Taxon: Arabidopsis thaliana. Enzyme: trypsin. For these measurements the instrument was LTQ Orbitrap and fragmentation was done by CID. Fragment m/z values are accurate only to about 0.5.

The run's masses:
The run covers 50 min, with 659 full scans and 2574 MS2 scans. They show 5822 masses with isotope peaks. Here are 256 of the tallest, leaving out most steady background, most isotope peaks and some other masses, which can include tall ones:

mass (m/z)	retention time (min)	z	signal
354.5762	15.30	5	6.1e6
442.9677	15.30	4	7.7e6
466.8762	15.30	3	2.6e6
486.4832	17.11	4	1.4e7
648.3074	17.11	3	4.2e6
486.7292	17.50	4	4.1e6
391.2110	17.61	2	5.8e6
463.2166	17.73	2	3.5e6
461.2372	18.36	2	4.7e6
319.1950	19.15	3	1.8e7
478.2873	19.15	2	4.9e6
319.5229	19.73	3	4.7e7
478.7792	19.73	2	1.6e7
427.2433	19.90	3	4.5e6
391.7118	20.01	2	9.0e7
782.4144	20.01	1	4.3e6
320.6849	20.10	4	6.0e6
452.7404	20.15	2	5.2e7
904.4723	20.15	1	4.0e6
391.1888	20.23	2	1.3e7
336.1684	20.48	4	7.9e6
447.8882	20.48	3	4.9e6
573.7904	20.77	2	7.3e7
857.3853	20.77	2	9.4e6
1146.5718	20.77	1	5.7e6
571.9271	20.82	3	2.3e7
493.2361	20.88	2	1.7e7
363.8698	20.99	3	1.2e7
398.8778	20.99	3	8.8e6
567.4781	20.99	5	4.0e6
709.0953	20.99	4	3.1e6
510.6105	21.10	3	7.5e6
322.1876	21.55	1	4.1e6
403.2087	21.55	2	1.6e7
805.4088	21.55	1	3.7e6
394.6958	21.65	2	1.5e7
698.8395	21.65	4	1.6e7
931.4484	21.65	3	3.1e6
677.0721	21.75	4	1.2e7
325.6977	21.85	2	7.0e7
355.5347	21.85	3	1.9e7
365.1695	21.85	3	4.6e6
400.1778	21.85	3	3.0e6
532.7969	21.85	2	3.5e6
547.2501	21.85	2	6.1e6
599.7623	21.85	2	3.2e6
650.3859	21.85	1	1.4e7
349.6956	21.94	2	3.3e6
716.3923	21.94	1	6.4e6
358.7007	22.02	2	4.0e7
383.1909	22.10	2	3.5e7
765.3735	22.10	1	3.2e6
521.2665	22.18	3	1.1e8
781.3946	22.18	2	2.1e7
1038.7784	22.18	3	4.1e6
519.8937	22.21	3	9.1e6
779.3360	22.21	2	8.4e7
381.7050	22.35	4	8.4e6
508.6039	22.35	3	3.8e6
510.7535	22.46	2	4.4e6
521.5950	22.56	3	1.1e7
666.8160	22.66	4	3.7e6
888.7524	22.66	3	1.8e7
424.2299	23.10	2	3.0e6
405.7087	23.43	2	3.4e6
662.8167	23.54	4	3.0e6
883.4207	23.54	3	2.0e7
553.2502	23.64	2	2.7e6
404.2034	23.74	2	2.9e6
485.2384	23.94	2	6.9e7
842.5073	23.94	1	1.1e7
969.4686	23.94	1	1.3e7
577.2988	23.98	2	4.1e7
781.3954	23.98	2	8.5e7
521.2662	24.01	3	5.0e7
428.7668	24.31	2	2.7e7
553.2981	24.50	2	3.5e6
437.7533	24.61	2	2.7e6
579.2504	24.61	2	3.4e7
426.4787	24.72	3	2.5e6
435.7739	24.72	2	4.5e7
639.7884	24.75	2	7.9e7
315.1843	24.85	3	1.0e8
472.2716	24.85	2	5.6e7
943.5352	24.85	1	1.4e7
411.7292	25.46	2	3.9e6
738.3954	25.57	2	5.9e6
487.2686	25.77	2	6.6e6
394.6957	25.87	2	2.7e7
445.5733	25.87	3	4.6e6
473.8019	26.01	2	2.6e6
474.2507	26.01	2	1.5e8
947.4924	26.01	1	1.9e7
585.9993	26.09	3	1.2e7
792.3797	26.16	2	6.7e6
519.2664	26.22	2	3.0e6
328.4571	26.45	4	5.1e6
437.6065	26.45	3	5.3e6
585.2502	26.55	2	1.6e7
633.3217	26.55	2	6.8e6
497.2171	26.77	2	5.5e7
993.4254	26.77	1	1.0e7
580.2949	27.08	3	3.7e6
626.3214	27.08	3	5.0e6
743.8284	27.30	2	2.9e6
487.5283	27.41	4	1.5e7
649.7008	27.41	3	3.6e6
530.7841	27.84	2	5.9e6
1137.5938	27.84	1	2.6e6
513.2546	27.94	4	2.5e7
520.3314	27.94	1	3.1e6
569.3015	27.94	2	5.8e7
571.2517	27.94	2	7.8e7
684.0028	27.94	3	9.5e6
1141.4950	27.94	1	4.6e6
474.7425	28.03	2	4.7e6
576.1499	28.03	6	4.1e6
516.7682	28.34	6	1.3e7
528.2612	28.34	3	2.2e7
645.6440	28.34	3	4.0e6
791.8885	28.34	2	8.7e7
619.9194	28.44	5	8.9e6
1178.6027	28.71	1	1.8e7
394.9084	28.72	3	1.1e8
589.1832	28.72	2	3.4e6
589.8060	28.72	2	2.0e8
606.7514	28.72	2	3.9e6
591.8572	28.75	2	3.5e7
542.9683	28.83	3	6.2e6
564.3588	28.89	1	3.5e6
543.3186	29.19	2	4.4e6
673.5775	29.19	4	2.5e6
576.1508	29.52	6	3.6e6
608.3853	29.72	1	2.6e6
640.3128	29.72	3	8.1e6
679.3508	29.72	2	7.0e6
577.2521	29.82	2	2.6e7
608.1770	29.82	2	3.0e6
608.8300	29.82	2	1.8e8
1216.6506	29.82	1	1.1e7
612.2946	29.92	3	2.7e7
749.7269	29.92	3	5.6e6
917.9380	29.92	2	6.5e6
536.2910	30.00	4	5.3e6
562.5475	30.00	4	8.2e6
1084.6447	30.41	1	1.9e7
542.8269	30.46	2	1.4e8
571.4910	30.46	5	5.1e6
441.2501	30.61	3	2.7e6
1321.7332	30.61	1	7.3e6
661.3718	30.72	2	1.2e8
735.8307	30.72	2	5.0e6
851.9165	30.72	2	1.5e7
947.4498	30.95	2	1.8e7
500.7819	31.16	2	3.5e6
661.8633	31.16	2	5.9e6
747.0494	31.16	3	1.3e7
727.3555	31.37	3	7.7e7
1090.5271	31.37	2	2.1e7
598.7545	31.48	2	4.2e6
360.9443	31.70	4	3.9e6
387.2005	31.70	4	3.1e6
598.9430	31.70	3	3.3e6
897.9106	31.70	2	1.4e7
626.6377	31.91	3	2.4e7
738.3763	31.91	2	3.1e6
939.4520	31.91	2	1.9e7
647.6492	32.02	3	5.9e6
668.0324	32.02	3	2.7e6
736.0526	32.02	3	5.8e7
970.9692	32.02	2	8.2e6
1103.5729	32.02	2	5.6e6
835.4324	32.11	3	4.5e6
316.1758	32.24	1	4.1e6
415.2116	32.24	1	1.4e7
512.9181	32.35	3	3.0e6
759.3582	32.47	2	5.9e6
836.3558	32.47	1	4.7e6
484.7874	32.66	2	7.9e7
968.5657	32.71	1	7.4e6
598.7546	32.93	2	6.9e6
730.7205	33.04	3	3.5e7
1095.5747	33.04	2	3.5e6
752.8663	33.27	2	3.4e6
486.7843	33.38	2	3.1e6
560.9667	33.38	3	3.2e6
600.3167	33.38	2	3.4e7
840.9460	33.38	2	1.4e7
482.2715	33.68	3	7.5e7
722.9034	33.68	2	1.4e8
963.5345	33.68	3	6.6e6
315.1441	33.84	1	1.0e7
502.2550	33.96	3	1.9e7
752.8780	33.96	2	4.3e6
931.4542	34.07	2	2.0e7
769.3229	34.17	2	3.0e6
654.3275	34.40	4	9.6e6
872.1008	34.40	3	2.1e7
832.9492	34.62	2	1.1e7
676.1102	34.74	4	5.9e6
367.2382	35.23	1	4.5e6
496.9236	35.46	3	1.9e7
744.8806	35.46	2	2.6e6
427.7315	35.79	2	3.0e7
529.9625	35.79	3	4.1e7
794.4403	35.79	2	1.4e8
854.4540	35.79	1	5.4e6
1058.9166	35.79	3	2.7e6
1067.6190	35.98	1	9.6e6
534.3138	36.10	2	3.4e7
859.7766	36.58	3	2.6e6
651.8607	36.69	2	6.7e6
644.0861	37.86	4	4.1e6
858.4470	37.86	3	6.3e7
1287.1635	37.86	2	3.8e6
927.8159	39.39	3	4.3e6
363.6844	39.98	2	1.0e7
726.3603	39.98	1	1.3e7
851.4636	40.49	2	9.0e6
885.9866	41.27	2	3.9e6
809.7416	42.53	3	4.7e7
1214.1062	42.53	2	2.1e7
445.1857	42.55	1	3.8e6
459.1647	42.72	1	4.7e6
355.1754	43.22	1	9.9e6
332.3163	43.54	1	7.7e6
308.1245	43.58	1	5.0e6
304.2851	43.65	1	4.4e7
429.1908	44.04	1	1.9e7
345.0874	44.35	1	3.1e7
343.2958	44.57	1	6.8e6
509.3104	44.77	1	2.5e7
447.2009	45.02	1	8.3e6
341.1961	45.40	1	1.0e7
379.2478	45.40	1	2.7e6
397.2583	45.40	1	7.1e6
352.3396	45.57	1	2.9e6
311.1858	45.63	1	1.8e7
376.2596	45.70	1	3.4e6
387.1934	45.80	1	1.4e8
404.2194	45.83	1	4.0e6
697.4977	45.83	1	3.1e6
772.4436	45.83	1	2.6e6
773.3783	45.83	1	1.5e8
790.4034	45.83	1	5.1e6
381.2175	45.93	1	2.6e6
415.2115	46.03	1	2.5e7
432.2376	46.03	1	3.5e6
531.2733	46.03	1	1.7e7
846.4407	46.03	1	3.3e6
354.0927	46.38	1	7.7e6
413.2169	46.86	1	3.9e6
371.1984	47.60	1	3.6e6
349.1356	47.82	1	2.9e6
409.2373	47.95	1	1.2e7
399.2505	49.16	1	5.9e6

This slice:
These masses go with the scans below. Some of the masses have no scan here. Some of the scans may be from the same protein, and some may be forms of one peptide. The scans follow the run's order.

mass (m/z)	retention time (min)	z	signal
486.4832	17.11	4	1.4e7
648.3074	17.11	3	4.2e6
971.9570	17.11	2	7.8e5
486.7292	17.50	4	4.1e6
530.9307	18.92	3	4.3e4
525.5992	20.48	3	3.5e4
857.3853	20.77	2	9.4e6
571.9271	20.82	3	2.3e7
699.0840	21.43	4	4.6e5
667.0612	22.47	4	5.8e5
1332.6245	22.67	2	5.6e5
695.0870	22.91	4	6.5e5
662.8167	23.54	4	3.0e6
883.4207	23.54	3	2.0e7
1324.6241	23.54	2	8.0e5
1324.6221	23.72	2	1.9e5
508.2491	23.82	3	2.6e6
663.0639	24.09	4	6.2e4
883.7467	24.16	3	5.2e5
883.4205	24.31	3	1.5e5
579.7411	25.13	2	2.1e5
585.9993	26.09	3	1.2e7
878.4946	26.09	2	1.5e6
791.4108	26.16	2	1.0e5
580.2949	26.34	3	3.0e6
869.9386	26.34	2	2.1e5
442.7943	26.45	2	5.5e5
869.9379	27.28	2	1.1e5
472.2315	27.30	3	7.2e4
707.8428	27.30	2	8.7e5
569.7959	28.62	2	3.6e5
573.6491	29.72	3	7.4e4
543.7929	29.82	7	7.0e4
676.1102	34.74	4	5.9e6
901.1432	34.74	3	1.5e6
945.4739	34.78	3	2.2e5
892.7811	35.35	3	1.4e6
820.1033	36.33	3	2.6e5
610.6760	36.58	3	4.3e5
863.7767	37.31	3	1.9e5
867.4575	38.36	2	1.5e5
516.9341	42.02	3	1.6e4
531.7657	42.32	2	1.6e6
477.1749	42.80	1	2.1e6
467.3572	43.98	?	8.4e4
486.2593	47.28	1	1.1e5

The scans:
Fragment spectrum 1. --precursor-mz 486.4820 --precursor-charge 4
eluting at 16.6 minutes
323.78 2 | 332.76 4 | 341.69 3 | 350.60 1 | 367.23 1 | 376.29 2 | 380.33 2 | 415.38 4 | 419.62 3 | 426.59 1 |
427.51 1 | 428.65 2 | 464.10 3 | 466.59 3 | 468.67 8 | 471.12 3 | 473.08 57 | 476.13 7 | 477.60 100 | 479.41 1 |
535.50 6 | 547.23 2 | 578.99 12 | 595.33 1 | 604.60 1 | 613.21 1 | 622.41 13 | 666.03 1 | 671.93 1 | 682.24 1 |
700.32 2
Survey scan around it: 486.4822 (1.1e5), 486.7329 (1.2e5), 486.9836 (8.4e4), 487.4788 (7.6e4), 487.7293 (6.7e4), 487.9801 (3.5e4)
Peak annotations:
mz,ion
547.23,y5
535.50,y10++
578.99,y11++
622.41,y12++
Suggested sequence: ETHGSTSSSSKPPLDGNNK
Confidence in the match: 0.90
Next best: n/a
From: Phototropin-2 (PHOT2, P93025)

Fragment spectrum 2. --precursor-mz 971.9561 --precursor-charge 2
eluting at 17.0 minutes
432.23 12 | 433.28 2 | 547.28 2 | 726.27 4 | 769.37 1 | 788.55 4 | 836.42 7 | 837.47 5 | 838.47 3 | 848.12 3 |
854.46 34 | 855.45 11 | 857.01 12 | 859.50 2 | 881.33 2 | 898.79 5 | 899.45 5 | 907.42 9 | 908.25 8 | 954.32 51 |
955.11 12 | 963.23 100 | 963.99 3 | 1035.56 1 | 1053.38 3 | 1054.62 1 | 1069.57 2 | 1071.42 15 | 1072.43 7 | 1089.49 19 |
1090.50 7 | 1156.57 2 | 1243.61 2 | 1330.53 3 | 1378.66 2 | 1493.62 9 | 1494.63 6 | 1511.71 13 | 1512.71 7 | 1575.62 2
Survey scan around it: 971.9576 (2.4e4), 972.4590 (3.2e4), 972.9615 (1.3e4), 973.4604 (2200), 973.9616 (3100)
Peak annotations:
mz,ion
432.23,y4
547.28,y5
854.46,y8
1330.53,y13
1575.62,y16
788.55,y16++
857.01,y17++
907.42,y18++
1089.49,b11
1511.71,b15
836.42,y8-H2O
848.12,y17-H2O++
769.37,b8-H2O
1071.42,b11-H2O
1378.66,b14-H2O
1493.62,b15-H2O
963.23,precursor-H2O++
433.28,y4 M+1
855.45,y8 M+1
1090.50,b11 M+1
1512.71,b15 M+1
Suggested sequence: ETHGSTSSSSKPPLDGNNK
Confidence in the match: 0.99
Next best: n/a
From: Phototropin-2 (PHOT2, P93025)

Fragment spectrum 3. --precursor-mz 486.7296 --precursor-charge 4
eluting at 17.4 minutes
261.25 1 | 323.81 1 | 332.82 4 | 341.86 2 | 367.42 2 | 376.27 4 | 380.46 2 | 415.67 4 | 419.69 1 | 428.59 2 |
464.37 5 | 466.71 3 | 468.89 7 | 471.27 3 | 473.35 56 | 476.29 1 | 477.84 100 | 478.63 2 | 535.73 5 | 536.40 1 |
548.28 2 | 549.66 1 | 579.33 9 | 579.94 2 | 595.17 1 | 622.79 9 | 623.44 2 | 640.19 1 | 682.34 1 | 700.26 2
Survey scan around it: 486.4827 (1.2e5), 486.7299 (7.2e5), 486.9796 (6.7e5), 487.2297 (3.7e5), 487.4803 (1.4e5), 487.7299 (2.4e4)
Relative to scan 1, this peptide measures about 0.99 Da heavier. Recurring here: scan 1's y10++, y11++ and y12++.
Peak annotations:
mz,ion
376.27,y3
535.73,y10++
579.33,y11++
622.79,y12++
415.67,y12+++
Suggested sequence: ETHGSTSSSSKPPLDGN(deam)NK
Confidence in the match: 0.65
Next best: ETHGSTSSSSKPPLDGNN(deam)K [0.20]
Same sequence; the site is what is uncertain.
From: Phototropin-2 (PHOT2, P93025)

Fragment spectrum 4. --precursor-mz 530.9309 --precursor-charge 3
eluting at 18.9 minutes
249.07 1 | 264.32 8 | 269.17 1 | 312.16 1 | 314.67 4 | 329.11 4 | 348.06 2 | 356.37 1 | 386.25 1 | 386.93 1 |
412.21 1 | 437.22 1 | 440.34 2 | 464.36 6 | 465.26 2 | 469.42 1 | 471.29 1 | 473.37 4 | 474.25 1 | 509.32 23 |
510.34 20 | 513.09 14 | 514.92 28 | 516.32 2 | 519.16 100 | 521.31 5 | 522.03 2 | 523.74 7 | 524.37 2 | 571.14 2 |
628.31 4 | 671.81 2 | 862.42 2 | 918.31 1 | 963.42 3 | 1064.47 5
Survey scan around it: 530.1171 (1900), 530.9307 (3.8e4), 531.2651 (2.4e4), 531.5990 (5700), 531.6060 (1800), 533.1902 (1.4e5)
Peak annotations:
mz,ion
329.11,y3
264.32,y5++
628.31,y6
314.67,y6++
249.07,b2
963.42,b9
1064.47,b10
509.32,y5-H2O
473.37,b9-H2O++
523.74,b10-H2O++
Suggested sequence: TM(ox)VKPDSSTTPTPGR
Confidence in the match: 0.99
Next best: n/a
From: Phototropin-2 (PHOT2, P93025)

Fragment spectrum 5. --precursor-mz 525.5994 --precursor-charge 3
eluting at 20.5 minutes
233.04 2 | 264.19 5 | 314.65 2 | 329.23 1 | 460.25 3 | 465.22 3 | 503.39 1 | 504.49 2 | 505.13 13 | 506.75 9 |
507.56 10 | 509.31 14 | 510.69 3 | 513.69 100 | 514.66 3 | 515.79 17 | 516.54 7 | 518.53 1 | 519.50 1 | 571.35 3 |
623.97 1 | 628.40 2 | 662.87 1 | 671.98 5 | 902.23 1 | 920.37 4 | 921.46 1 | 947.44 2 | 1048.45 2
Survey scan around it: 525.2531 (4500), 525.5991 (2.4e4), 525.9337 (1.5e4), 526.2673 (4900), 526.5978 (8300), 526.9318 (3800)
Against scan 4, the neutral mass is about 15.99 Da lighter. The peaks in common include scan 4's y3 and y5++. Moved by the same mass: scan 4's b2 to 233.04, b9 to 947.44, b10 to 1048.45.
Peak annotations:
mz,ion
329.23,y3
264.19,y5++
671.98,y13++
233.04,b2
460.25,b4
947.44,b9
1048.45,b10
509.31,y5-H2O
465.22,b9-H2O++
515.79,b10-H2O++
Suggested sequence: TMVKPDSSTTPTPGR
Confidence in the match: 0.99
Next best: n/a
From: Phototropin-2 (PHOT2, P93025)

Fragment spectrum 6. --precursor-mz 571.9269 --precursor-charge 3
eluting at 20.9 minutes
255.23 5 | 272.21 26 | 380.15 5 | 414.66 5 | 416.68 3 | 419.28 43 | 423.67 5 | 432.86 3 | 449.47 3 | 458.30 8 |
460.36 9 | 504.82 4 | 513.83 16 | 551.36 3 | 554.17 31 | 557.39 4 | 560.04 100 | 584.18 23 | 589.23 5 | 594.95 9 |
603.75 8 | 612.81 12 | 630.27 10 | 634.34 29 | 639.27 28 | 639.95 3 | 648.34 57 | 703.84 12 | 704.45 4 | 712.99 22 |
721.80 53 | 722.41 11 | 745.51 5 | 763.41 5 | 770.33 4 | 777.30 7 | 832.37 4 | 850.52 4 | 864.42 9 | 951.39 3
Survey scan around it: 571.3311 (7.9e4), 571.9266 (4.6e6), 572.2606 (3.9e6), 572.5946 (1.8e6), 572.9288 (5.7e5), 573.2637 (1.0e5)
Peak annotations:
mz,ion
272.21,y2
419.28,y3
634.34,y6
763.41,y7
850.52,y8
589.23,b5
777.30,b7
864.42,b8
432.86,b8++
951.39,b9
584.18,b11++
612.81,b12++
648.34,b13++
721.80,b14++
255.23,y2-NH3
416.68,y8-H2O++
423.67,b8-H2O++
603.75,b12-H2O++
639.27,b13-H2O++
712.99,b14-H2O++
460.36,b4 or y9-H2O++
Suggested sequence: RSSEESTSSESGAFPR
Confidence in the match: 0.99
Next best: n/a
From: Phototropin-2 (PHOT2, P93025)

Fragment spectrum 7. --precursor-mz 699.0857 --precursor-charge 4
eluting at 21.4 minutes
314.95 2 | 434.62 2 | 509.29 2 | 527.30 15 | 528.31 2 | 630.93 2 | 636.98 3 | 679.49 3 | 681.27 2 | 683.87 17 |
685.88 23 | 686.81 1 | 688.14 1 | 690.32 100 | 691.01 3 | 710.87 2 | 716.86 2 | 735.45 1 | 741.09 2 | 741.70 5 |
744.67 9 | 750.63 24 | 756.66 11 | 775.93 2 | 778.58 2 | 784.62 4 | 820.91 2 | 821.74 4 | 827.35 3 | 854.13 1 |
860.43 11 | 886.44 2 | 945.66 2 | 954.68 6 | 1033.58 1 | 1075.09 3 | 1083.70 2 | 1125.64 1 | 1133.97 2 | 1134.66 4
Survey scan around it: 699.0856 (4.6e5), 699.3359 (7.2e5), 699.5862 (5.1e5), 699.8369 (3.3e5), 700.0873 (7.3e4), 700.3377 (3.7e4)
Peak annotations:
mz,ion
527.30,y5
954.68,y18++
741.70,y21+++
784.62,y22+++
860.43,y24+++
1083.70,b20++
1133.97,b21++
756.66,b21+++
528.31,y5 M+1
Suggested sequence: KSQVQESVSN(deam)DTM(ox)VKPDSSTTPTPGR
Confidence in the match: 0.35
Next best: n/a
From: Phototropin-2 (PHOT2, P93025), if the peptide is right

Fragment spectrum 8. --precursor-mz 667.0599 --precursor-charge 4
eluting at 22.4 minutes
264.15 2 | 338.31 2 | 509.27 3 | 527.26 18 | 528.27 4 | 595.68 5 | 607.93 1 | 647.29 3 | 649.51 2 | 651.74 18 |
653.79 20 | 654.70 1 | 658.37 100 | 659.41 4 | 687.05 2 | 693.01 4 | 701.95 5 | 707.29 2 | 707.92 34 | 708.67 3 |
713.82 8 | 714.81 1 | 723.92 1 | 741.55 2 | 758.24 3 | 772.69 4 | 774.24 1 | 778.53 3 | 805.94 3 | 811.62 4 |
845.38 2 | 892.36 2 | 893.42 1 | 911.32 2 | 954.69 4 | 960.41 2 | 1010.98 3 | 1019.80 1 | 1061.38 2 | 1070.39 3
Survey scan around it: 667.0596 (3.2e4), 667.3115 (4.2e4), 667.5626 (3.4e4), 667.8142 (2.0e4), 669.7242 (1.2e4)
Peak annotations:
mz,ion
527.26,y5
954.69,y18++
758.24,b7
960.41,b9
509.27,y5-H2O
528.27,y5 M+1
Suggested sequence: SQVQESVSN(deam)DTM(ox)VKPDSSTTPTPGR
Confidence in the match: 0.55
Next best: SQVQESVSN(deam)DTMVKP(ox)DSSTTPTPGR [0.05]
Same sequence; the site is what is uncertain.
From: Phototropin-2 (PHOT2, P93025), if the peptide is right

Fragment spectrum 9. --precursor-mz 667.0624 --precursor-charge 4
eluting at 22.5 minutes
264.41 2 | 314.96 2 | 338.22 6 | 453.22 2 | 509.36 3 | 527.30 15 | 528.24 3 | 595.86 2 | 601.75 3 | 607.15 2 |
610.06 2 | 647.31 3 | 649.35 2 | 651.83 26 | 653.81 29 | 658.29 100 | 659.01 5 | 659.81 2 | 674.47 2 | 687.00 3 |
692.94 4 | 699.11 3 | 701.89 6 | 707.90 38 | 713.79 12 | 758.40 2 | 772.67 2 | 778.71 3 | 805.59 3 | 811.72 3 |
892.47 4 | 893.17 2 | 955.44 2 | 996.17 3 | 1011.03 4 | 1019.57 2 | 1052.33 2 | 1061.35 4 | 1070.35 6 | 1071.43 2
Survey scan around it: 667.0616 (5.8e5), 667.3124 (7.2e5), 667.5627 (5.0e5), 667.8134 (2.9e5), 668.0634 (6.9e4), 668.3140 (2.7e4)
Peak annotations: -
Suggested sequence: unassigned

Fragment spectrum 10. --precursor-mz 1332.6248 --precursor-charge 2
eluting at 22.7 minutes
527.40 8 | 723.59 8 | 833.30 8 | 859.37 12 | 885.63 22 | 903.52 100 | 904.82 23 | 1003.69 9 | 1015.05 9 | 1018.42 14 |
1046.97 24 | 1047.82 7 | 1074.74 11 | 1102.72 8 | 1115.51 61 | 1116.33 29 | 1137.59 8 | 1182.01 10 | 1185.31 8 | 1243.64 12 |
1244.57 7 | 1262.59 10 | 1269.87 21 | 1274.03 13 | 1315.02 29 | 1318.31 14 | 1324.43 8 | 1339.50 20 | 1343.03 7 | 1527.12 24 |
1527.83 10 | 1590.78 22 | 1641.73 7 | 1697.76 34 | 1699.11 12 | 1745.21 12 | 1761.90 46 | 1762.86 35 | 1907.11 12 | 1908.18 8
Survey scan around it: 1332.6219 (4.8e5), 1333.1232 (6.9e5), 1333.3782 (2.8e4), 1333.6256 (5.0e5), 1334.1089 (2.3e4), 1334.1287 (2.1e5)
Peak annotations:
mz,ion
527.40,y5
903.52,y9
1018.42,y10
1115.51,y11
1243.64,y12
1343.03,y13
1590.78,y15
1907.11,y18
1003.69,y19++
1046.97,y20++
1074.74,b10
1761.90,b16
1102.72,y21-H2O++
1116.33,y11 M+1
1244.57,y12 M+1
1762.86,b16 M+1
1908.18,y18 M+1
Suggested sequence: SQVQESVSNDTM(ox)VKPDSSTTPTPGR
Confidence in the match: 0.90
Next best: n/a
From: Phototropin-2 (PHOT2, P93025)

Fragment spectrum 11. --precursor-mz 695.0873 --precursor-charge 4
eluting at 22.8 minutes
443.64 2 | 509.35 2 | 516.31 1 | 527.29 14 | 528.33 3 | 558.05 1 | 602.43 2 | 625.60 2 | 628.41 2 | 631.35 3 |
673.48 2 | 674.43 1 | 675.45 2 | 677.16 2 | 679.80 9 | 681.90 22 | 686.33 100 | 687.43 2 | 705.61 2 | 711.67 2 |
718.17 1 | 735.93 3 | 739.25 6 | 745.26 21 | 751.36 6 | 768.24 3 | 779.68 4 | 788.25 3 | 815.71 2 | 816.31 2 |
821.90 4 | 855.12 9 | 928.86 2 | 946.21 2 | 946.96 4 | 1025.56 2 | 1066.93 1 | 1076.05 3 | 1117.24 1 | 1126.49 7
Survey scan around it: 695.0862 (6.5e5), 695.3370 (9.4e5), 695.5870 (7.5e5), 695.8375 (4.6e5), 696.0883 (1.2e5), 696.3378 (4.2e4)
Peak annotations: -
Suggested sequence: no reliable match

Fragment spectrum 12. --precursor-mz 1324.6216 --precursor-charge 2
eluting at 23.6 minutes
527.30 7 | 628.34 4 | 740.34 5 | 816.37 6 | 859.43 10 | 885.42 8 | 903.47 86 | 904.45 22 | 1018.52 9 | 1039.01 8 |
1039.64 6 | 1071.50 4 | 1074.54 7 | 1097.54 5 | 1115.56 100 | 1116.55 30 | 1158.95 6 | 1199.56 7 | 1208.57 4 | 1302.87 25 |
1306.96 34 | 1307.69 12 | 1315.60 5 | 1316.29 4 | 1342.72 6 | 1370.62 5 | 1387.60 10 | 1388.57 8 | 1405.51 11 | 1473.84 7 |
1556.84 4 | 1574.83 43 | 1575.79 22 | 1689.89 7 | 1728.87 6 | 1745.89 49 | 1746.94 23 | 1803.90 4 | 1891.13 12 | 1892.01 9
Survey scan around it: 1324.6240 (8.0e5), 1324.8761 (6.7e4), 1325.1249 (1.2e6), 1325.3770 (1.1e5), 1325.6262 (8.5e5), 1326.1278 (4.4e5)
Relative to scan 10, this peptide measures about 16.01 Da lighter. The peaks in common include scan 10's b10, y5, y9, y10, y11 and y13. Moved by the same mass, divided by the ion's charge: scan 10's b16 to 1745.89, y15 to 1574.83, y18 to 1891.13, y20++ to 1039.01.
Peak annotations:
mz,ion
527.30,y5
628.34,y6
816.37,y8
903.47,y9
1018.52,y10
1115.56,y11
1342.72,y13
1473.84,y14
1574.83,y15
1689.89,y16
1803.90,y17
1891.13,y18
1039.01,y20++
1074.54,b10
1405.51,b13
1745.89,b16
885.42,y9-H2O
1097.54,y11-H2O
1556.84,y15-H2O
740.34,b7-H2O
1387.60,b13-H2O
1728.87,b16-NH3
1315.60,precursor-H2O++
904.45,y9 M+1
1116.55,y11 M+1
1575.79,y15 M+1
1746.94,b16 M+1
1892.01,y18 M+1
Suggested sequence: SQVQESVSNDTMVKPDSSTTPTPGR
Confidence in the match: 0.99
Next best: n/a
From: Phototropin-2 (PHOT2, P93025)

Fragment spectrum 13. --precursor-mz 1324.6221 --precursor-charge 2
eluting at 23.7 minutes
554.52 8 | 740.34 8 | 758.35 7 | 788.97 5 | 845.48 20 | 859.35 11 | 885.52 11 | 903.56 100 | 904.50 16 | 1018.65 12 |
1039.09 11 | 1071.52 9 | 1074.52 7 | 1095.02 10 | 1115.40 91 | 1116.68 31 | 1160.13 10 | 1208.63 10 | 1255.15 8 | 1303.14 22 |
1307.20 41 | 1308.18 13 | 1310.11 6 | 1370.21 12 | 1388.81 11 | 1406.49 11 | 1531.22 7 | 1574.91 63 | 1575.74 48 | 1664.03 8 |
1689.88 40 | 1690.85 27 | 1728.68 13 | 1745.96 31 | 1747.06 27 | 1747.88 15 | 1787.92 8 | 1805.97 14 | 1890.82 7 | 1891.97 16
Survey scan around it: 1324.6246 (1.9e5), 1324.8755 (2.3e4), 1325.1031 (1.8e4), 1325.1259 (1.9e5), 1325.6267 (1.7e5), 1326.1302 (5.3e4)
The same precursor as scan 12 and at about the same time. The peaks in common include scan 12's b10, b16, y9, y10, y15, y16, y18 and y20++.
Peak annotations:
mz,ion
903.56,y9
1018.65,y10
1574.91,y15
1689.88,y16
1890.82,y18
1039.09,y20++
758.35,b7
845.48,b8
1074.52,b10
1745.96,b16
885.52,y9-H2O
554.52,b5-H2O
740.34,b7-H2O
1388.81,b13-NH3
1891.97,a18
904.50,y9 M+1
1575.74,y15 M+1
1690.85,y16 M+1
1747.06,b16 M+1
Suggested sequence: SQVQESVSNDTMVKPDSSTTPTPGR
Confidence in the match: 0.90
Next best: n/a
From: Phototropin-2 (PHOT2, P93025)

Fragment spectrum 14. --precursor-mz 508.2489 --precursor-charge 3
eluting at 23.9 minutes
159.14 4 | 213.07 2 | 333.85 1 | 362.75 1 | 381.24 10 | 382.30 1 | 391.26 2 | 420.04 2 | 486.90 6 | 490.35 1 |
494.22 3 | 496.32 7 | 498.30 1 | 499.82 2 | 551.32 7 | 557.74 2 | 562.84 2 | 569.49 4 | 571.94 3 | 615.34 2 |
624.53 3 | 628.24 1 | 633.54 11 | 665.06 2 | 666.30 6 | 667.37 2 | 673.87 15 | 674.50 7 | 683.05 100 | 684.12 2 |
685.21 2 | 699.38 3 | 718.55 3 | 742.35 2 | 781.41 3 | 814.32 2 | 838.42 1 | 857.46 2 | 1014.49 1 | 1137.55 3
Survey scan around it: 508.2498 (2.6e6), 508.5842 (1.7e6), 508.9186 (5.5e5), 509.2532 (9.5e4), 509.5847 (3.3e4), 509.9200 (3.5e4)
Peak annotations:
mz,ion
381.24,y3
494.22,y4
551.32,y5
666.30,y6
781.41,y7
838.42,y8
1137.55,y11
569.49,y11++
633.54,y12++
683.05,y13++
718.55,y14++
159.14,b2
742.35,b8
857.46,b9
486.90,b10++
571.94,b12++
624.53,y12-H2O++
673.87,y13-H2O++
382.30,y3 M+1
Suggested sequence: SAVKPDSGDDGISFK
Confidence in the match: 0.99
Next best: n/a
From: Phototropin-2 (PHOT2, P93025)

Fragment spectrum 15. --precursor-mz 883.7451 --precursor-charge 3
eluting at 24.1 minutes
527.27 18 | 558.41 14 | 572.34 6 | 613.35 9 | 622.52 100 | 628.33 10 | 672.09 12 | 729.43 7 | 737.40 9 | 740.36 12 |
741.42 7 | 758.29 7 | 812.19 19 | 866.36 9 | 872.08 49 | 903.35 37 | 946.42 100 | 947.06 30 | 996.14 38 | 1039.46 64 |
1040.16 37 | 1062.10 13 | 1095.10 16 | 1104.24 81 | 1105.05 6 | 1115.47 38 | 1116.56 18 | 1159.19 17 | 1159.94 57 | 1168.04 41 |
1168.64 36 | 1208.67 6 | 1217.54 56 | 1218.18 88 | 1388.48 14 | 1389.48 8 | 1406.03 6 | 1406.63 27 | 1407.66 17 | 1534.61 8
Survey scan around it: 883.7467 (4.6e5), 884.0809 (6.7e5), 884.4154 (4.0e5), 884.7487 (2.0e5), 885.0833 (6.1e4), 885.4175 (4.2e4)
Relative to scan 13, the neutral mass is about 0.98 Da heavier. Recurring here: scan 13's b7, y9 and y20++.
Peak annotations:
mz,ion
527.27,y5
628.33,y6
729.43,y7
903.35,y9
1115.47,y11
558.41,y11++
622.52,y12++
672.09,y13++
737.40,y14++
946.42,y18++
996.14,y19++
1039.46,y20++
1104.24,y21++
1168.04,y22++
1217.54,y23++
812.19,y23+++
572.34,b5
758.29,b7
1406.63,b13
1534.61,b14
1062.10,b20++
613.35,y12-H2O++
1095.10,y21-H2O++
1159.19,y22-H2O++
1208.67,y23-H2O++
740.36,b7-H2O
1388.48,b13-H2O
741.42,b7-H2O M+1
1116.56,y11 M+1
1389.48,b13-H2O M+1
1407.66,b13 M+1
Suggested sequence: SQVQESVSN(deam)DTMVKPDSSTTPTPGR
Confidence in the match: 0.90
Next best: n/a
From: Phototropin-2 (PHOT2, P93025)

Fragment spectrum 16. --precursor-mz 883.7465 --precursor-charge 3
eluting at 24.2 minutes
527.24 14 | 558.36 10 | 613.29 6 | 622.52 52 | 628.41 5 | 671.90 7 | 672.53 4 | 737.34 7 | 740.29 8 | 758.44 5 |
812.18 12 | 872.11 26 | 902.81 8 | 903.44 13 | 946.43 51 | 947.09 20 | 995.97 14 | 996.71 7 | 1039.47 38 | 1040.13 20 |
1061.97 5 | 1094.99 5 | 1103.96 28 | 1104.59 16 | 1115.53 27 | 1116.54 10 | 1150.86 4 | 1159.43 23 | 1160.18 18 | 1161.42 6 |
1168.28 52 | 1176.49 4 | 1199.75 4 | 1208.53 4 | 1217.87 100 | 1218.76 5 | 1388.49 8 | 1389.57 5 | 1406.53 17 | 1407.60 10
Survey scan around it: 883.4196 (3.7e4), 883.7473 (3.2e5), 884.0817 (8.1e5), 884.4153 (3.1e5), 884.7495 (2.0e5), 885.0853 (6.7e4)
Same precursor as scan 15 and at about the same time. The peaks in common include that scan's y14++, y18++, y19++, y20++, y21++, y22++, y23++ and y23+++.
Peak annotations:
mz,ion
527.24,y5
628.41,y6
903.44,y9
1115.53,y11
622.52,y12++
671.90,y13++
737.34,y14++
902.81,y17++
946.43,y18++
995.97,y19++
1039.47,y20++
1103.96,y21++
1168.28,y22++
1217.87,y23++
812.18,y23+++
758.44,b7
1176.49,b11
1406.53,b13
1061.97,b20++
613.29,y12-H2O++
1094.99,y21-H2O++
1208.53,y23-H2O++
740.29,b7-H2O
1388.49,b13-H2O
1116.54,y11 M+1
1407.60,b13 M+1
Suggested sequence: SQVQESVSN(deam)DTMVKPDSSTTPTPGR
Confidence in the match: 0.95
Next best: n/a
From: Phototropin-2 (PHOT2, P93025)

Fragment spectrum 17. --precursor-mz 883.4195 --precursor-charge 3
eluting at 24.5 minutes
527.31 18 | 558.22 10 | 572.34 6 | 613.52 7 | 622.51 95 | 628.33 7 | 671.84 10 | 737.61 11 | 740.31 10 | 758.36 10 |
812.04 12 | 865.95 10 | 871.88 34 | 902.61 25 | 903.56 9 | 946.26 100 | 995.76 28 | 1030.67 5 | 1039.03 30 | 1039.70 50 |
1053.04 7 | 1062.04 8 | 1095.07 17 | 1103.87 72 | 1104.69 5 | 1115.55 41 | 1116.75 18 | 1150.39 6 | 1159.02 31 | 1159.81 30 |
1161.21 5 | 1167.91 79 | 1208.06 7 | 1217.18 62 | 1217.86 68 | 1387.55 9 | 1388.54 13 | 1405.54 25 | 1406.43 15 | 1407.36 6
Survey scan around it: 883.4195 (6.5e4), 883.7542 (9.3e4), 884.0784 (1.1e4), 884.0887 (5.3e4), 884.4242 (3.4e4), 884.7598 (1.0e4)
The same neutral mass as scan 12, at another charge. The peaks in common include that scan's b13, y5, y6, y11 and y20++.
Peak annotations:
mz,ion
527.31,y5
628.33,y6
1115.55,y11
622.51,y12++
671.84,y13++
737.61,y14++
902.61,y17++
946.26,y18++
995.76,y19++
1039.03,y20++
1103.87,y21++
1167.91,y22++
1217.18,y23++
812.04,y23+++
572.34,b5
758.36,b7
1405.54,b13
613.52,y12-H2O++
1208.06,y23-H2O++
740.31,b7-H2O
1387.55,b13-H2O
558.22,y11++ or y16-H2O+++
1406.43,b13 M+1
Suggested sequence: SQVQESVSNDTMVKPDSSTTPTPGR
Confidence in the match: 0.99
Next best: n/a
From: Phototropin-2 (PHOT2, P93025)

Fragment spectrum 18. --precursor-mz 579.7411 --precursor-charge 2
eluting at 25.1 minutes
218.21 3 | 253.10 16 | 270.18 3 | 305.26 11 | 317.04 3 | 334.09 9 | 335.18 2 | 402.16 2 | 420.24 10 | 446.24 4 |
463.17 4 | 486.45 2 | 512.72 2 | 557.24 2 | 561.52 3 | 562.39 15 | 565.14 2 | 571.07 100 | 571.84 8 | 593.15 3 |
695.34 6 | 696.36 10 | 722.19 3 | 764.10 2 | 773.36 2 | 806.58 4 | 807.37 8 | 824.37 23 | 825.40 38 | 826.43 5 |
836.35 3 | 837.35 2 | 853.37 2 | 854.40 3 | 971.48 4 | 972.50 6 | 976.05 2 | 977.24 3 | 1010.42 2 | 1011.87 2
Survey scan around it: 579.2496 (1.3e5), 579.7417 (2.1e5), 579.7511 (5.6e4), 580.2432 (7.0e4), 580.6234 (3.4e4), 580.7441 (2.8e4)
Peak annotations:
mz,ion
218.21,y2
305.26,y3
420.24,y4
696.36,y6
825.40,y7
972.50,y8
334.09,b2
463.17,b3
854.40,b6
402.16,y4-H2O
807.37,y7-H2O
722.19,b5-NH3
836.35,b6-H2O
571.07,precursor-H2O++
Suggested sequence: WM(ox)EFQ(deam)DSAK
Confidence in the match: 0.95
Next best: n/a
From: Phototropin-2 (PHOT2, P93025)

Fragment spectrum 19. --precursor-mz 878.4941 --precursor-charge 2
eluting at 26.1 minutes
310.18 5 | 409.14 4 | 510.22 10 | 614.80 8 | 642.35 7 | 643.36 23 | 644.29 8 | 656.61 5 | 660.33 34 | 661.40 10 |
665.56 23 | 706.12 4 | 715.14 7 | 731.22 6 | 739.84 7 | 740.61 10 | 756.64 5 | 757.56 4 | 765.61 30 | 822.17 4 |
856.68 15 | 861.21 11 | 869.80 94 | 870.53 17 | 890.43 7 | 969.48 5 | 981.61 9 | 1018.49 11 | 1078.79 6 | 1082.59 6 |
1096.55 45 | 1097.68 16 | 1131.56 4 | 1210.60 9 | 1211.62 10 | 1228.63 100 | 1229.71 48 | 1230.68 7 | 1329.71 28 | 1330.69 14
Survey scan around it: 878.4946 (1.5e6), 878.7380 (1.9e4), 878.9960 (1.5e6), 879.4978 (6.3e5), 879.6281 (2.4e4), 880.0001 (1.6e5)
Peak annotations:
mz,ion
660.33,y6
890.43,y8
1018.49,y9
1131.56,y10
1228.63,y11
614.80,y11++
1329.71,y12
665.56,y12++
715.14,y13++
765.61,y14++
822.17,y15++
981.61,b9
1096.55,b10
642.35,y6-H2O
643.36,y6-NH3
1210.60,y11-H2O
1211.62,y11-NH3
310.18,b3-H2O
409.14,b4-H2O
510.22,b5-H2O or y9++
869.80,precursor-H2O++
644.29,y6-NH3 M+1
661.40,y6 M+1
1097.68,b10 M+1
1229.71,y11 M+1
1330.69,y12 M+1
Suggested sequence: LLTVTPIKDDQGNTIK
Confidence in the match: 0.99
Next best: n/a
From: Phototropin-2 (PHOT2, P93025)

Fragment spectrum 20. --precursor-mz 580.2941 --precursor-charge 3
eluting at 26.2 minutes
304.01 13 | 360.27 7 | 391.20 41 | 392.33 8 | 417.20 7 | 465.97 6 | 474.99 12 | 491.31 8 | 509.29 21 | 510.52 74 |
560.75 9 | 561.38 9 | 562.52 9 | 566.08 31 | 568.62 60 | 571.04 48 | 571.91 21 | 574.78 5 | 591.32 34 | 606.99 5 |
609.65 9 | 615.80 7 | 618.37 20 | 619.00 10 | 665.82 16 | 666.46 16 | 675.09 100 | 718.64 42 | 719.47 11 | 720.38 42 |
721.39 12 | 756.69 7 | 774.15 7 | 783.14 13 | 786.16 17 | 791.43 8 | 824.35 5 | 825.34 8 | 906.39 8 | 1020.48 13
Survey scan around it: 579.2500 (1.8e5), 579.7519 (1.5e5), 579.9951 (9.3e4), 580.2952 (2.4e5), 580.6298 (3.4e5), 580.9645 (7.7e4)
Peak annotations:
mz,ion
391.20,y3
591.32,y5
720.38,y6
791.43,y7
906.39,y8
1020.48,y9
615.80,y11++
756.69,y14++
509.29,b5
360.27,b7++
417.20,b8++
474.99,b9++
510.52,b10++
574.78,b11++
618.37,b12++
675.09,b13++
718.64,b14++
606.99,y11-H2O++
491.31,b5-H2O
465.97,b9-H2O++
665.82,b13-H2O++
304.01,b6++ or y2
783.14,b15++ or y15-H2O++
392.33,y3 M+1
721.39,y6 M+1
Suggested sequence: RAPPSPLNDAESLSER
Confidence in the match: 0.99
Next best: n/a
From: Phototropin-2 (PHOT2, P93025)

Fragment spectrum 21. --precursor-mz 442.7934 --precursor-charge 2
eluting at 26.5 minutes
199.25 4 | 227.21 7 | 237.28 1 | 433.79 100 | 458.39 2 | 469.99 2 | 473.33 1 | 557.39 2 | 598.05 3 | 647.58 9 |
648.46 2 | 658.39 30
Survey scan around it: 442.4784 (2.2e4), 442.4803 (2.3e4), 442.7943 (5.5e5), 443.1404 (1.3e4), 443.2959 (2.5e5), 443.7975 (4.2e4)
Peak annotations:
mz,ion
658.39,y6
227.21,b2
199.25,a2
433.79,precursor-H2O++
Suggested sequence: LLTVTPIK
Confidence in the match: 0.80
Next best: n/a
From: Phototropin-2 (PHOT2, P93025), if the peptide is right

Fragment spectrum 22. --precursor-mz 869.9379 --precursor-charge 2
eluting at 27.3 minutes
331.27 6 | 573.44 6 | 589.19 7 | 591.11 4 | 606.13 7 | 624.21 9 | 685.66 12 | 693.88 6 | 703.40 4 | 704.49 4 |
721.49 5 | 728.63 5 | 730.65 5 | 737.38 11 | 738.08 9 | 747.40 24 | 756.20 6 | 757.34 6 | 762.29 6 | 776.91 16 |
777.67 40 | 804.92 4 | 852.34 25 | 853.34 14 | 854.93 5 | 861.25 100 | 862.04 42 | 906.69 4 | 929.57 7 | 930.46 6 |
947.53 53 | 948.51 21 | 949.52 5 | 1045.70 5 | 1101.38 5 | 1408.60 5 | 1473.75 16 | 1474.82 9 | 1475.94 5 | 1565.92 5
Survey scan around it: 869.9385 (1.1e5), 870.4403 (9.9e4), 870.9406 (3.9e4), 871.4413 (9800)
Peak annotations:
mz,ion
331.27,y2
747.40,y6
947.53,y8
693.88,y12++
1473.75,y13
737.38,y13++
1408.60,b14
929.57,y8-H2O
1045.70,y9-NH3
776.91,y14-H2O++
861.25,precursor-H2O++
948.51,y8 M+1
1474.82,y13 M+1
Suggested sequence: APPSPLNDAESLSERR
Confidence in the match: 0.90
Next best: n/a
From: Phototropin-2 (PHOT2, P93025)

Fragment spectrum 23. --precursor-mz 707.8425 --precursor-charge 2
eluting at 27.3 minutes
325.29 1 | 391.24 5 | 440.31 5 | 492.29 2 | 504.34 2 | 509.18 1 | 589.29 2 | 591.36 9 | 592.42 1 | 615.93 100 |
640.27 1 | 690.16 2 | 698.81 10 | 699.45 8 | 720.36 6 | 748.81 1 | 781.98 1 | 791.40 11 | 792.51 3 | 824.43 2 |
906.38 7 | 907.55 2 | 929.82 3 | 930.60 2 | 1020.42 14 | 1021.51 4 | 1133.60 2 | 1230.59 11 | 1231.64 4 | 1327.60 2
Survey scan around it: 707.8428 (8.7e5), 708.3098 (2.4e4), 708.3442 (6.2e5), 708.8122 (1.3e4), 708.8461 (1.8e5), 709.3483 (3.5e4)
Against scan 20, the neutral mass is about 324.19 Da lighter. Shared peaks include scan 20's y3, y5, y6, y7, y8, y9 and y11++.
Peak annotations:
mz,ion
391.24,y3
504.34,y4
591.36,y5
720.36,y6
791.40,y7
906.38,y8
1020.42,y9
1230.59,y11
615.93,y11++
824.43,b8
492.29,b5-NH3
698.81,precursor-H2O++
592.42,y5 M+1
792.51,y7 M+1
907.55,y8 M+1
1021.51,y9 M+1
1231.64,y11 M+1
Suggested sequence: PSPLNDAESLSER
Confidence in the match: 0.99
Next best: n/a
From: Phototropin-2 (PHOT2, P93025)

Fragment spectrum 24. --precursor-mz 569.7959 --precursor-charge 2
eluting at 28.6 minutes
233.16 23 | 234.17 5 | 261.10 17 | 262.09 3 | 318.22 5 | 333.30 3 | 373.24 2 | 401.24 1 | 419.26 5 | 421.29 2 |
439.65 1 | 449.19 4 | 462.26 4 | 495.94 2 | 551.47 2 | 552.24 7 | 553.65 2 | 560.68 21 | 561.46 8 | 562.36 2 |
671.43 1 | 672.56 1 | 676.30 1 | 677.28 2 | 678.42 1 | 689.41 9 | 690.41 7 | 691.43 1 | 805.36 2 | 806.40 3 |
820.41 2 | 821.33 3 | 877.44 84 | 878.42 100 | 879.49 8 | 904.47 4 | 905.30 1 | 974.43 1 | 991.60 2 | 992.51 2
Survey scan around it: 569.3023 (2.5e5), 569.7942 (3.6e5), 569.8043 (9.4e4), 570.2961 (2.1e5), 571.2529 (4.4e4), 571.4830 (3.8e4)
Peak annotations:
mz,ion
234.17,y2
333.30,y3
462.26,y4
821.33,y7
878.42,y8
261.10,b2
318.22,b3
449.19,b4
677.28,b6
806.40,b7
992.51,b9
233.16,a2
877.44,a8
560.68,precursor-H2O++
879.49,y8 M+1
Suggested sequence: FIGMQ(deam)VEVSK
Confidence in the match: 0.90
Next best: FIGMQVEVSK selected as M+1 [0.05]
Either deamidation, or the instrument picked a heavier isotope.
From: Phototropin-2 (PHOT2, P93025) (or a close relative)

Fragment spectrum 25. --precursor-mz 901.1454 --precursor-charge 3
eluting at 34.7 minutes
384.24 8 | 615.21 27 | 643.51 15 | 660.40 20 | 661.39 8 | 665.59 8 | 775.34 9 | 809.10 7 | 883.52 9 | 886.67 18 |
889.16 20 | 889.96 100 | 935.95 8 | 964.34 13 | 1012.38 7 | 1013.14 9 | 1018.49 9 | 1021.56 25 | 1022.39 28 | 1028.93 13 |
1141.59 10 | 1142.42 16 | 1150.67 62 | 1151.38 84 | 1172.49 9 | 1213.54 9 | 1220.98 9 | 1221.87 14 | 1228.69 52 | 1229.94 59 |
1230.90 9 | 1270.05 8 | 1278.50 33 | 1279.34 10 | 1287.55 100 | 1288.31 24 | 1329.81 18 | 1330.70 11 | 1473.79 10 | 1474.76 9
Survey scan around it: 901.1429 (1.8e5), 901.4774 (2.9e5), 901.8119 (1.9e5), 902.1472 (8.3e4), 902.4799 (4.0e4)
Against scan 19, this peptide measures about 945.44 Da heavier. The peaks in common include scan 19's y6, y9, y11, y12 and y12++.
Peak annotations:
mz,ion
660.40,y6
775.34,y7
1018.49,y9
1228.69,y11
1329.81,y12
665.59,y12++
935.95,y17++
1028.93,y18++
1150.67,y20++
1229.94,y22++
1287.55,y23++
1172.49,b10
1473.79,b13
964.34,b17++
1021.56,b18++
1221.87,b22++
1278.50,b23++
1141.59,y20-H2O++
384.24,b4-H2O
1012.38,b18-H2O++
661.39,y6 M+1
1330.70,y12 M+1
1474.76,b13 M+1
Suggested sequence: KDGTPFWNLLTVTPIKDDQGNTIK
Confidence in the match: 0.99
Next best: n/a
From: Phototropin-2 (PHOT2, P93025)

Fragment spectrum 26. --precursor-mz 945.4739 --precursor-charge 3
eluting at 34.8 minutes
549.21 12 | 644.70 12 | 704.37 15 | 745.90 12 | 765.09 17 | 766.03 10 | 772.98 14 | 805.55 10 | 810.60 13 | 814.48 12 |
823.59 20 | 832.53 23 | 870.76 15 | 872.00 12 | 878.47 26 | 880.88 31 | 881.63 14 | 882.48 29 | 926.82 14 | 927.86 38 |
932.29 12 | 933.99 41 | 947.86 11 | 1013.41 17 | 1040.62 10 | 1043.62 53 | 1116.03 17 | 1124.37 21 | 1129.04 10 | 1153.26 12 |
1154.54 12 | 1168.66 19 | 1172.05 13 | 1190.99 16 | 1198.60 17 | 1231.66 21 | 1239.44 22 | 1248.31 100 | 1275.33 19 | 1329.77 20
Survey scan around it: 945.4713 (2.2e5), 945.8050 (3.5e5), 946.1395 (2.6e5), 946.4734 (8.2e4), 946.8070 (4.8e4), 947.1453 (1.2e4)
Peak annotations:
mz,ion
1043.62,y9
1231.66,y22++
1275.33,y23++
832.53,b16++
1013.41,b19++
1198.60,b22++
1248.31,b23++
1329.77,b24++
1154.54,y10-NH3
Suggested sequence: TALSTLQQTFVVSDATQPHC(cam)PIVYAS
Confidence in the match: 0.90
Next best: n/a
From: Phototropin-2 (PHOT2, P93025)

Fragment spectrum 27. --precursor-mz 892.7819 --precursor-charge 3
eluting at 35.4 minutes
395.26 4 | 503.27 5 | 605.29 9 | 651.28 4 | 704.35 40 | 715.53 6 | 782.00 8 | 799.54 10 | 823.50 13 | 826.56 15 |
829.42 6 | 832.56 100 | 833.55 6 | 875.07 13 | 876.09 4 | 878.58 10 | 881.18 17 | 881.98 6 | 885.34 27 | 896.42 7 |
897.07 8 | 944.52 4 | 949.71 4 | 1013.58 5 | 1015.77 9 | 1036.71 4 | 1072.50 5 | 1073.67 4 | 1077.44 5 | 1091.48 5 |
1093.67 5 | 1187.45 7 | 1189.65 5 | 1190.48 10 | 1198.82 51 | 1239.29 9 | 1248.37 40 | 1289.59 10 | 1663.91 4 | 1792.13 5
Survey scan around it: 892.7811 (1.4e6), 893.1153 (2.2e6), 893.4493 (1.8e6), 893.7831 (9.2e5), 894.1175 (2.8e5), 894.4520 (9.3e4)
Relative to scan 26, the neutral mass is about 158.08 Da lighter. Recurring here: scan 26's b16++, b22++ and b23++. Moved by the same mass: scan 26's y9 to 885.34 (y7 here).
Peak annotations:
mz,ion
651.28,y5
885.34,y7
715.53,b7
944.52,b9
1091.48,b10
1190.48,b11
1289.59,b12
782.00,b15++
1663.91,b16
832.56,b16++
896.42,b17++
1198.82,b22++
1248.37,b23++
826.56,b8-NH3
823.50,b16-H2O++
1189.65,b22-H2O++
1239.29,b23-H2O++
Suggested sequence: TALSTLQQTFVVSDATQPHC(cam)PIVY
Confidence in the match: 0.90
Next best: n/a
From: Phototropin-2 (PHOT2, P93025)

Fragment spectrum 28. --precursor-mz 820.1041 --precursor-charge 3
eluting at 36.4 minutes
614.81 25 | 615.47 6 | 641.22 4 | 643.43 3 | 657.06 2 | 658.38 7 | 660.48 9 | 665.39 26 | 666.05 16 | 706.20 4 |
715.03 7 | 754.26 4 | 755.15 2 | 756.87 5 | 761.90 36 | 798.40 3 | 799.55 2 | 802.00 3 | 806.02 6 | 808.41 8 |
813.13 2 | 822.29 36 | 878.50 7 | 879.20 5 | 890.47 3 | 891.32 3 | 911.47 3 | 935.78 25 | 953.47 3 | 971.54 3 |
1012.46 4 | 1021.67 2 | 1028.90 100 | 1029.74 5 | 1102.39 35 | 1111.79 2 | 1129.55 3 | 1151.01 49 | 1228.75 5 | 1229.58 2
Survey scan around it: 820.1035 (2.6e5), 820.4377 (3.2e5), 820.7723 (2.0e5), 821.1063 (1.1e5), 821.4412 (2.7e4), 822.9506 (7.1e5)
Compared with scan 25, the neutral mass is about 243.12 Da lighter. The peaks in common include scan 25's y6, y11, y12++, y17++, y18++ and y20++.
Peak annotations:
mz,ion
660.48,y6
890.47,y8
1228.75,y11
614.81,y11++
665.39,y12++
715.03,y13++
822.29,y15++
878.50,y16++
935.78,y17++
1028.90,y18++
1102.39,y19++
1151.01,y20++
1129.55,b10
798.40,b7-H2O
911.47,b8-H2O
1229.58,y11 M+1
Suggested sequence: GTPFWNLLTVTPIKDDQGNTIK
Confidence in the match: 0.99
Next best: n/a
From: Phototropin-2 (PHOT2, P93025)

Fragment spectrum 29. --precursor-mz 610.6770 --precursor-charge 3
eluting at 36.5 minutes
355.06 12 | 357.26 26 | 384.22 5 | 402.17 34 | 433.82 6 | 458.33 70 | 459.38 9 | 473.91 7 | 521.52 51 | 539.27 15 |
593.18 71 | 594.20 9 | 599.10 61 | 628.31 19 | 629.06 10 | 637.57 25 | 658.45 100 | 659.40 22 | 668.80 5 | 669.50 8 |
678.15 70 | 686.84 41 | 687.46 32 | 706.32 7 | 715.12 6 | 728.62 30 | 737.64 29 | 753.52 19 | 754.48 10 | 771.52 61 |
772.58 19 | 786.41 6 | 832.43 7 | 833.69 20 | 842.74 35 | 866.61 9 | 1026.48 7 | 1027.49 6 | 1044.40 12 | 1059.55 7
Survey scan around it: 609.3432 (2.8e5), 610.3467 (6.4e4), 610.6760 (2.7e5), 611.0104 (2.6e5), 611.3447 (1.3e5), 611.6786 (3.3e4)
Compared with scan 25, this peptide measures about 871.41 Da lighter. Shifted by that mass, divided by the ion's charge: that scan's b22++ to 786.41 (b14++ here), b23++ to 842.74 (b15++ here), y11 to 357.26 (y3 here), y12 to 458.33 (y4 here), y18++ to 593.18 (y10++ here).
Peak annotations:
mz,ion
357.26,y3
458.33,y4
658.45,y6
771.52,y7
593.18,y10++
715.12,y12++
402.17,b4
832.43,b7
473.91,b8++
1059.55,b9
637.57,b11++
686.84,b12++
737.64,b13++
786.41,b14++
842.74,b15++
753.52,y7-H2O
866.61,y8-H2O
433.82,y8-H2O++
384.22,b4-H2O
521.52,b9-H2O++
728.62,b13-H2O++
833.69,b15-H2O++
628.31,b6-H2O or b11-H2O++
459.38,y4 M+1
659.40,y6 M+1
772.58,y7 M+1
Suggested sequence: KDGTPFWNLLTVTPIK
Confidence in the match: 0.99
Next best: n/a
From: Phototropin-2 (PHOT2, P93025)

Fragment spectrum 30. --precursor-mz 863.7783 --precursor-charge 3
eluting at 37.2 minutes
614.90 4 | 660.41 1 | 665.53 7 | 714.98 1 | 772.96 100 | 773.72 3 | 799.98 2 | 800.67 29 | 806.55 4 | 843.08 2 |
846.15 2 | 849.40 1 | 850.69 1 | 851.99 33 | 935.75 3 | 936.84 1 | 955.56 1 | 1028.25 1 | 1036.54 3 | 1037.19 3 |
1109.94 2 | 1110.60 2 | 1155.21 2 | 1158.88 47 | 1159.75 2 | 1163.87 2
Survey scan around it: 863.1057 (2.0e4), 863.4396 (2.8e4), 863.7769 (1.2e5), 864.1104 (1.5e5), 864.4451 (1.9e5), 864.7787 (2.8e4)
Peak annotations:
mz,ion
614.90,y11++
665.53,y12++
935.75,y17++
1036.54,y18++
1158.88,y20++
772.96,y20+++
800.67,y21-H2O+++
Suggested sequence: DGTPFW(ox)NLLTVTPIKDDQGNTIK
Confidence in the match: 0.35
Next best: n/a
From: Phototropin-2 (PHOT2, P93025), if the peptide is right

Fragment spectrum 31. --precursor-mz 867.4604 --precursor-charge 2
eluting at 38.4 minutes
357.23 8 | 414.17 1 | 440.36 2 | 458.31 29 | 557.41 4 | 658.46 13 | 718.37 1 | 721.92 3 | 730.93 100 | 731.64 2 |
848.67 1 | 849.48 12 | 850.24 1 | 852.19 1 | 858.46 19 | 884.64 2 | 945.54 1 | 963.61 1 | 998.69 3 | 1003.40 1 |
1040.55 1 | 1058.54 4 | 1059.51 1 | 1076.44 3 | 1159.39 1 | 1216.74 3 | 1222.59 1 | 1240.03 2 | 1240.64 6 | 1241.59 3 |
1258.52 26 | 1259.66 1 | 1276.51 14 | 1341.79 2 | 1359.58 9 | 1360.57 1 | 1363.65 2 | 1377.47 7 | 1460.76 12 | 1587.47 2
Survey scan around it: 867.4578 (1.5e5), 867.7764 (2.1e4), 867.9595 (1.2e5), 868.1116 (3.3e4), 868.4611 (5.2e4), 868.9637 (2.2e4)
Compared with scan 29, the neutral mass is about 96.10 Da lighter. Shared peaks include that scan's y3, y4 and y6.
Peak annotations:
mz,ion
357.23,y3
458.31,y4
557.41,y5
658.46,y6
998.69,y9
1216.74,y10
1460.76,y12
730.93,y12++
1076.44,b9
1276.51,b11
1377.47,b12
721.92,y12-H2O++
1058.54,b9-H2O
1258.52,b11-H2O
1359.58,b12-H2O
858.46,precursor-H2O++
Suggested sequence: DGTPFW(diox)NLLTVTPIK
Confidence in the match: 0.90
Next best: n/a
From: Phototropin-2 (PHOT2, P93025)

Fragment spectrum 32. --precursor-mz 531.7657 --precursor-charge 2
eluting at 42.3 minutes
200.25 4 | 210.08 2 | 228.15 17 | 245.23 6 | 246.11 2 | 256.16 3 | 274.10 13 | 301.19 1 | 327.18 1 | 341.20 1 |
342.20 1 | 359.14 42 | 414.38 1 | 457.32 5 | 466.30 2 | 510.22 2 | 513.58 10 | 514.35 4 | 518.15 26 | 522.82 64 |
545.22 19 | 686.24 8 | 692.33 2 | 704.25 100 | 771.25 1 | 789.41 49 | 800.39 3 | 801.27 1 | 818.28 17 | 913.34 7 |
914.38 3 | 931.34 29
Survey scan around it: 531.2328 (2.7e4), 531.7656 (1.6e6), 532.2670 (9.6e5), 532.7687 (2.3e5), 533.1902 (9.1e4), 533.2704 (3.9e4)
Peak annotations:
mz,ion
245.23,y2
359.14,y3
545.22,y4
692.33,y5
789.41,y6
274.10,b3
518.15,b5
704.25,b6
818.28,b7
931.34,b8
228.15,y2-NH3
341.20,y3-H2O
256.16,b3-H2O
686.24,b6-H2O
800.39,b7-H2O
913.34,b8-H2O
522.82,precursor-H2O++
Suggested sequence: DGTPFWNLL
Confidence in the match: 0.99
Next best: n/a
From: Phototropin-2 (PHOT2, P93025)

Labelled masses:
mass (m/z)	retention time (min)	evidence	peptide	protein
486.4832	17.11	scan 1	ETHGSTSSSSKPPLDGNNK	PHOT2
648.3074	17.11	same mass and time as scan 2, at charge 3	ETHGSTSSSSKPPLDGNNK	PHOT2
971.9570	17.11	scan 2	ETHGSTSSSSKPPLDGNNK	PHOT2
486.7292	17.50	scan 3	ETHGSTSSSSKPPLDGN(deam)NK (site uncertain)	PHOT2
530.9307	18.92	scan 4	TM(ox)VKPDSSTTPTPGR	PHOT2
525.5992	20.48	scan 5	TMVKPDSSTTPTPGR	PHOT2
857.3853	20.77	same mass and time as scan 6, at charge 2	RSSEESTSSESGAFPR	PHOT2
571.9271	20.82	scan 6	RSSEESTSSESGAFPR	PHOT2
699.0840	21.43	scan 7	KSQVQESVSN(deam)DTM(ox)VKPDSSTTPTPGR (only a guess)	PHOT2, if the peptide is right
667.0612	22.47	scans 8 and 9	SQVQESVSN(deam)DTM(ox)VKPDSSTTPTPGR (uncertain)	PHOT2, if the peptide is right
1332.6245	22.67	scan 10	SQVQESVSNDTM(ox)VKPDSSTTPTPGR	PHOT2
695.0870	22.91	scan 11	unlabelled	-
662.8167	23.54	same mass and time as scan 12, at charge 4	SQVQESVSNDTMVKPDSSTTPTPGR	PHOT2
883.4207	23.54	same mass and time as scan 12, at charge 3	SQVQESVSNDTMVKPDSSTTPTPGR	PHOT2
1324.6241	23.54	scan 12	SQVQESVSNDTMVKPDSSTTPTPGR	PHOT2
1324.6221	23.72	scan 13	SQVQESVSNDTMVKPDSSTTPTPGR	PHOT2
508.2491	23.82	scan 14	SAVKPDSGDDGISFK	PHOT2
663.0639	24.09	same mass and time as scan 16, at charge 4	SQVQESVSN(deam)DTMVKPDSSTTPTPGR	PHOT2
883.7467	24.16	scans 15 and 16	SQVQESVSN(deam)DTMVKPDSSTTPTPGR	PHOT2
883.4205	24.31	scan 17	SQVQESVSNDTMVKPDSSTTPTPGR	PHOT2
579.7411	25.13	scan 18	WM(ox)EFQ(deam)DSAK	PHOT2
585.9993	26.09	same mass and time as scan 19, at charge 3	LLTVTPIKDDQGNTIK	PHOT2
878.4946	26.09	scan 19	LLTVTPIKDDQGNTIK	PHOT2
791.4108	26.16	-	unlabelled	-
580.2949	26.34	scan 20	RAPPSPLNDAESLSER	PHOT2
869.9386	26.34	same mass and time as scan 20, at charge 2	RAPPSPLNDAESLSER	PHOT2
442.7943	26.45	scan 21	LLTVTPIK (uncertain)	PHOT2, if the peptide is right
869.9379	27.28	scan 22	APPSPLNDAESLSERR	PHOT2
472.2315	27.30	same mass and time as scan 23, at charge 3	PSPLNDAESLSER	PHOT2
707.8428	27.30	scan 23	PSPLNDAESLSER	PHOT2
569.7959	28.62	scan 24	FIGMQ(deam)VEVSK	PHOT2 (or a close relative)
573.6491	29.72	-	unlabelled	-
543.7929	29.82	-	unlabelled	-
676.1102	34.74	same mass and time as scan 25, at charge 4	KDGTPFWNLLTVTPIKDDQGNTIK	PHOT2
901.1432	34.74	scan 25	KDGTPFWNLLTVTPIKDDQGNTIK	PHOT2
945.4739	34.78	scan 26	TALSTLQQTFVVSDATQPHC(cam)PIVYAS	PHOT2
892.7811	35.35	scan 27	TALSTLQQTFVVSDATQPHC(cam)PIVY	PHOT2
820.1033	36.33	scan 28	GTPFWNLLTVTPIKDDQGNTIK	PHOT2
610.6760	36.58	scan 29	KDGTPFWNLLTVTPIK	PHOT2
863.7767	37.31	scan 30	DGTPFW(ox)NLLTVTPIKDDQGNTIK (only a guess)	PHOT2, if the peptide is right
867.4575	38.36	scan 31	DGTPFW(diox)NLLTVTPIK	PHOT2
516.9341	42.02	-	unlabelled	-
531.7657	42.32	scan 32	DGTPFWNLL	PHOT2
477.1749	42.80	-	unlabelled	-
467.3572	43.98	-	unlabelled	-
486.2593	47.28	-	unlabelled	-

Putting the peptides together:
- Scans 1, 2, 3, 4, 5, 6, 10, 12, 13, 14, 15, 16, 17, 18, 19, 20, 22, 23, 24, 25, 26, 27, 28, 29, 31 and 32: 18 peptides of Phototropin-2 (PHOT2, P93025). These scans cover residues 5-21, 33-51, 57-65, 76-90, 104-119, 126-151, 205-238 and 284-308 of its 915 residues. 1 of the peptides could also come from a close relative. Scans 7, 8, 21 and 30 may belong here too.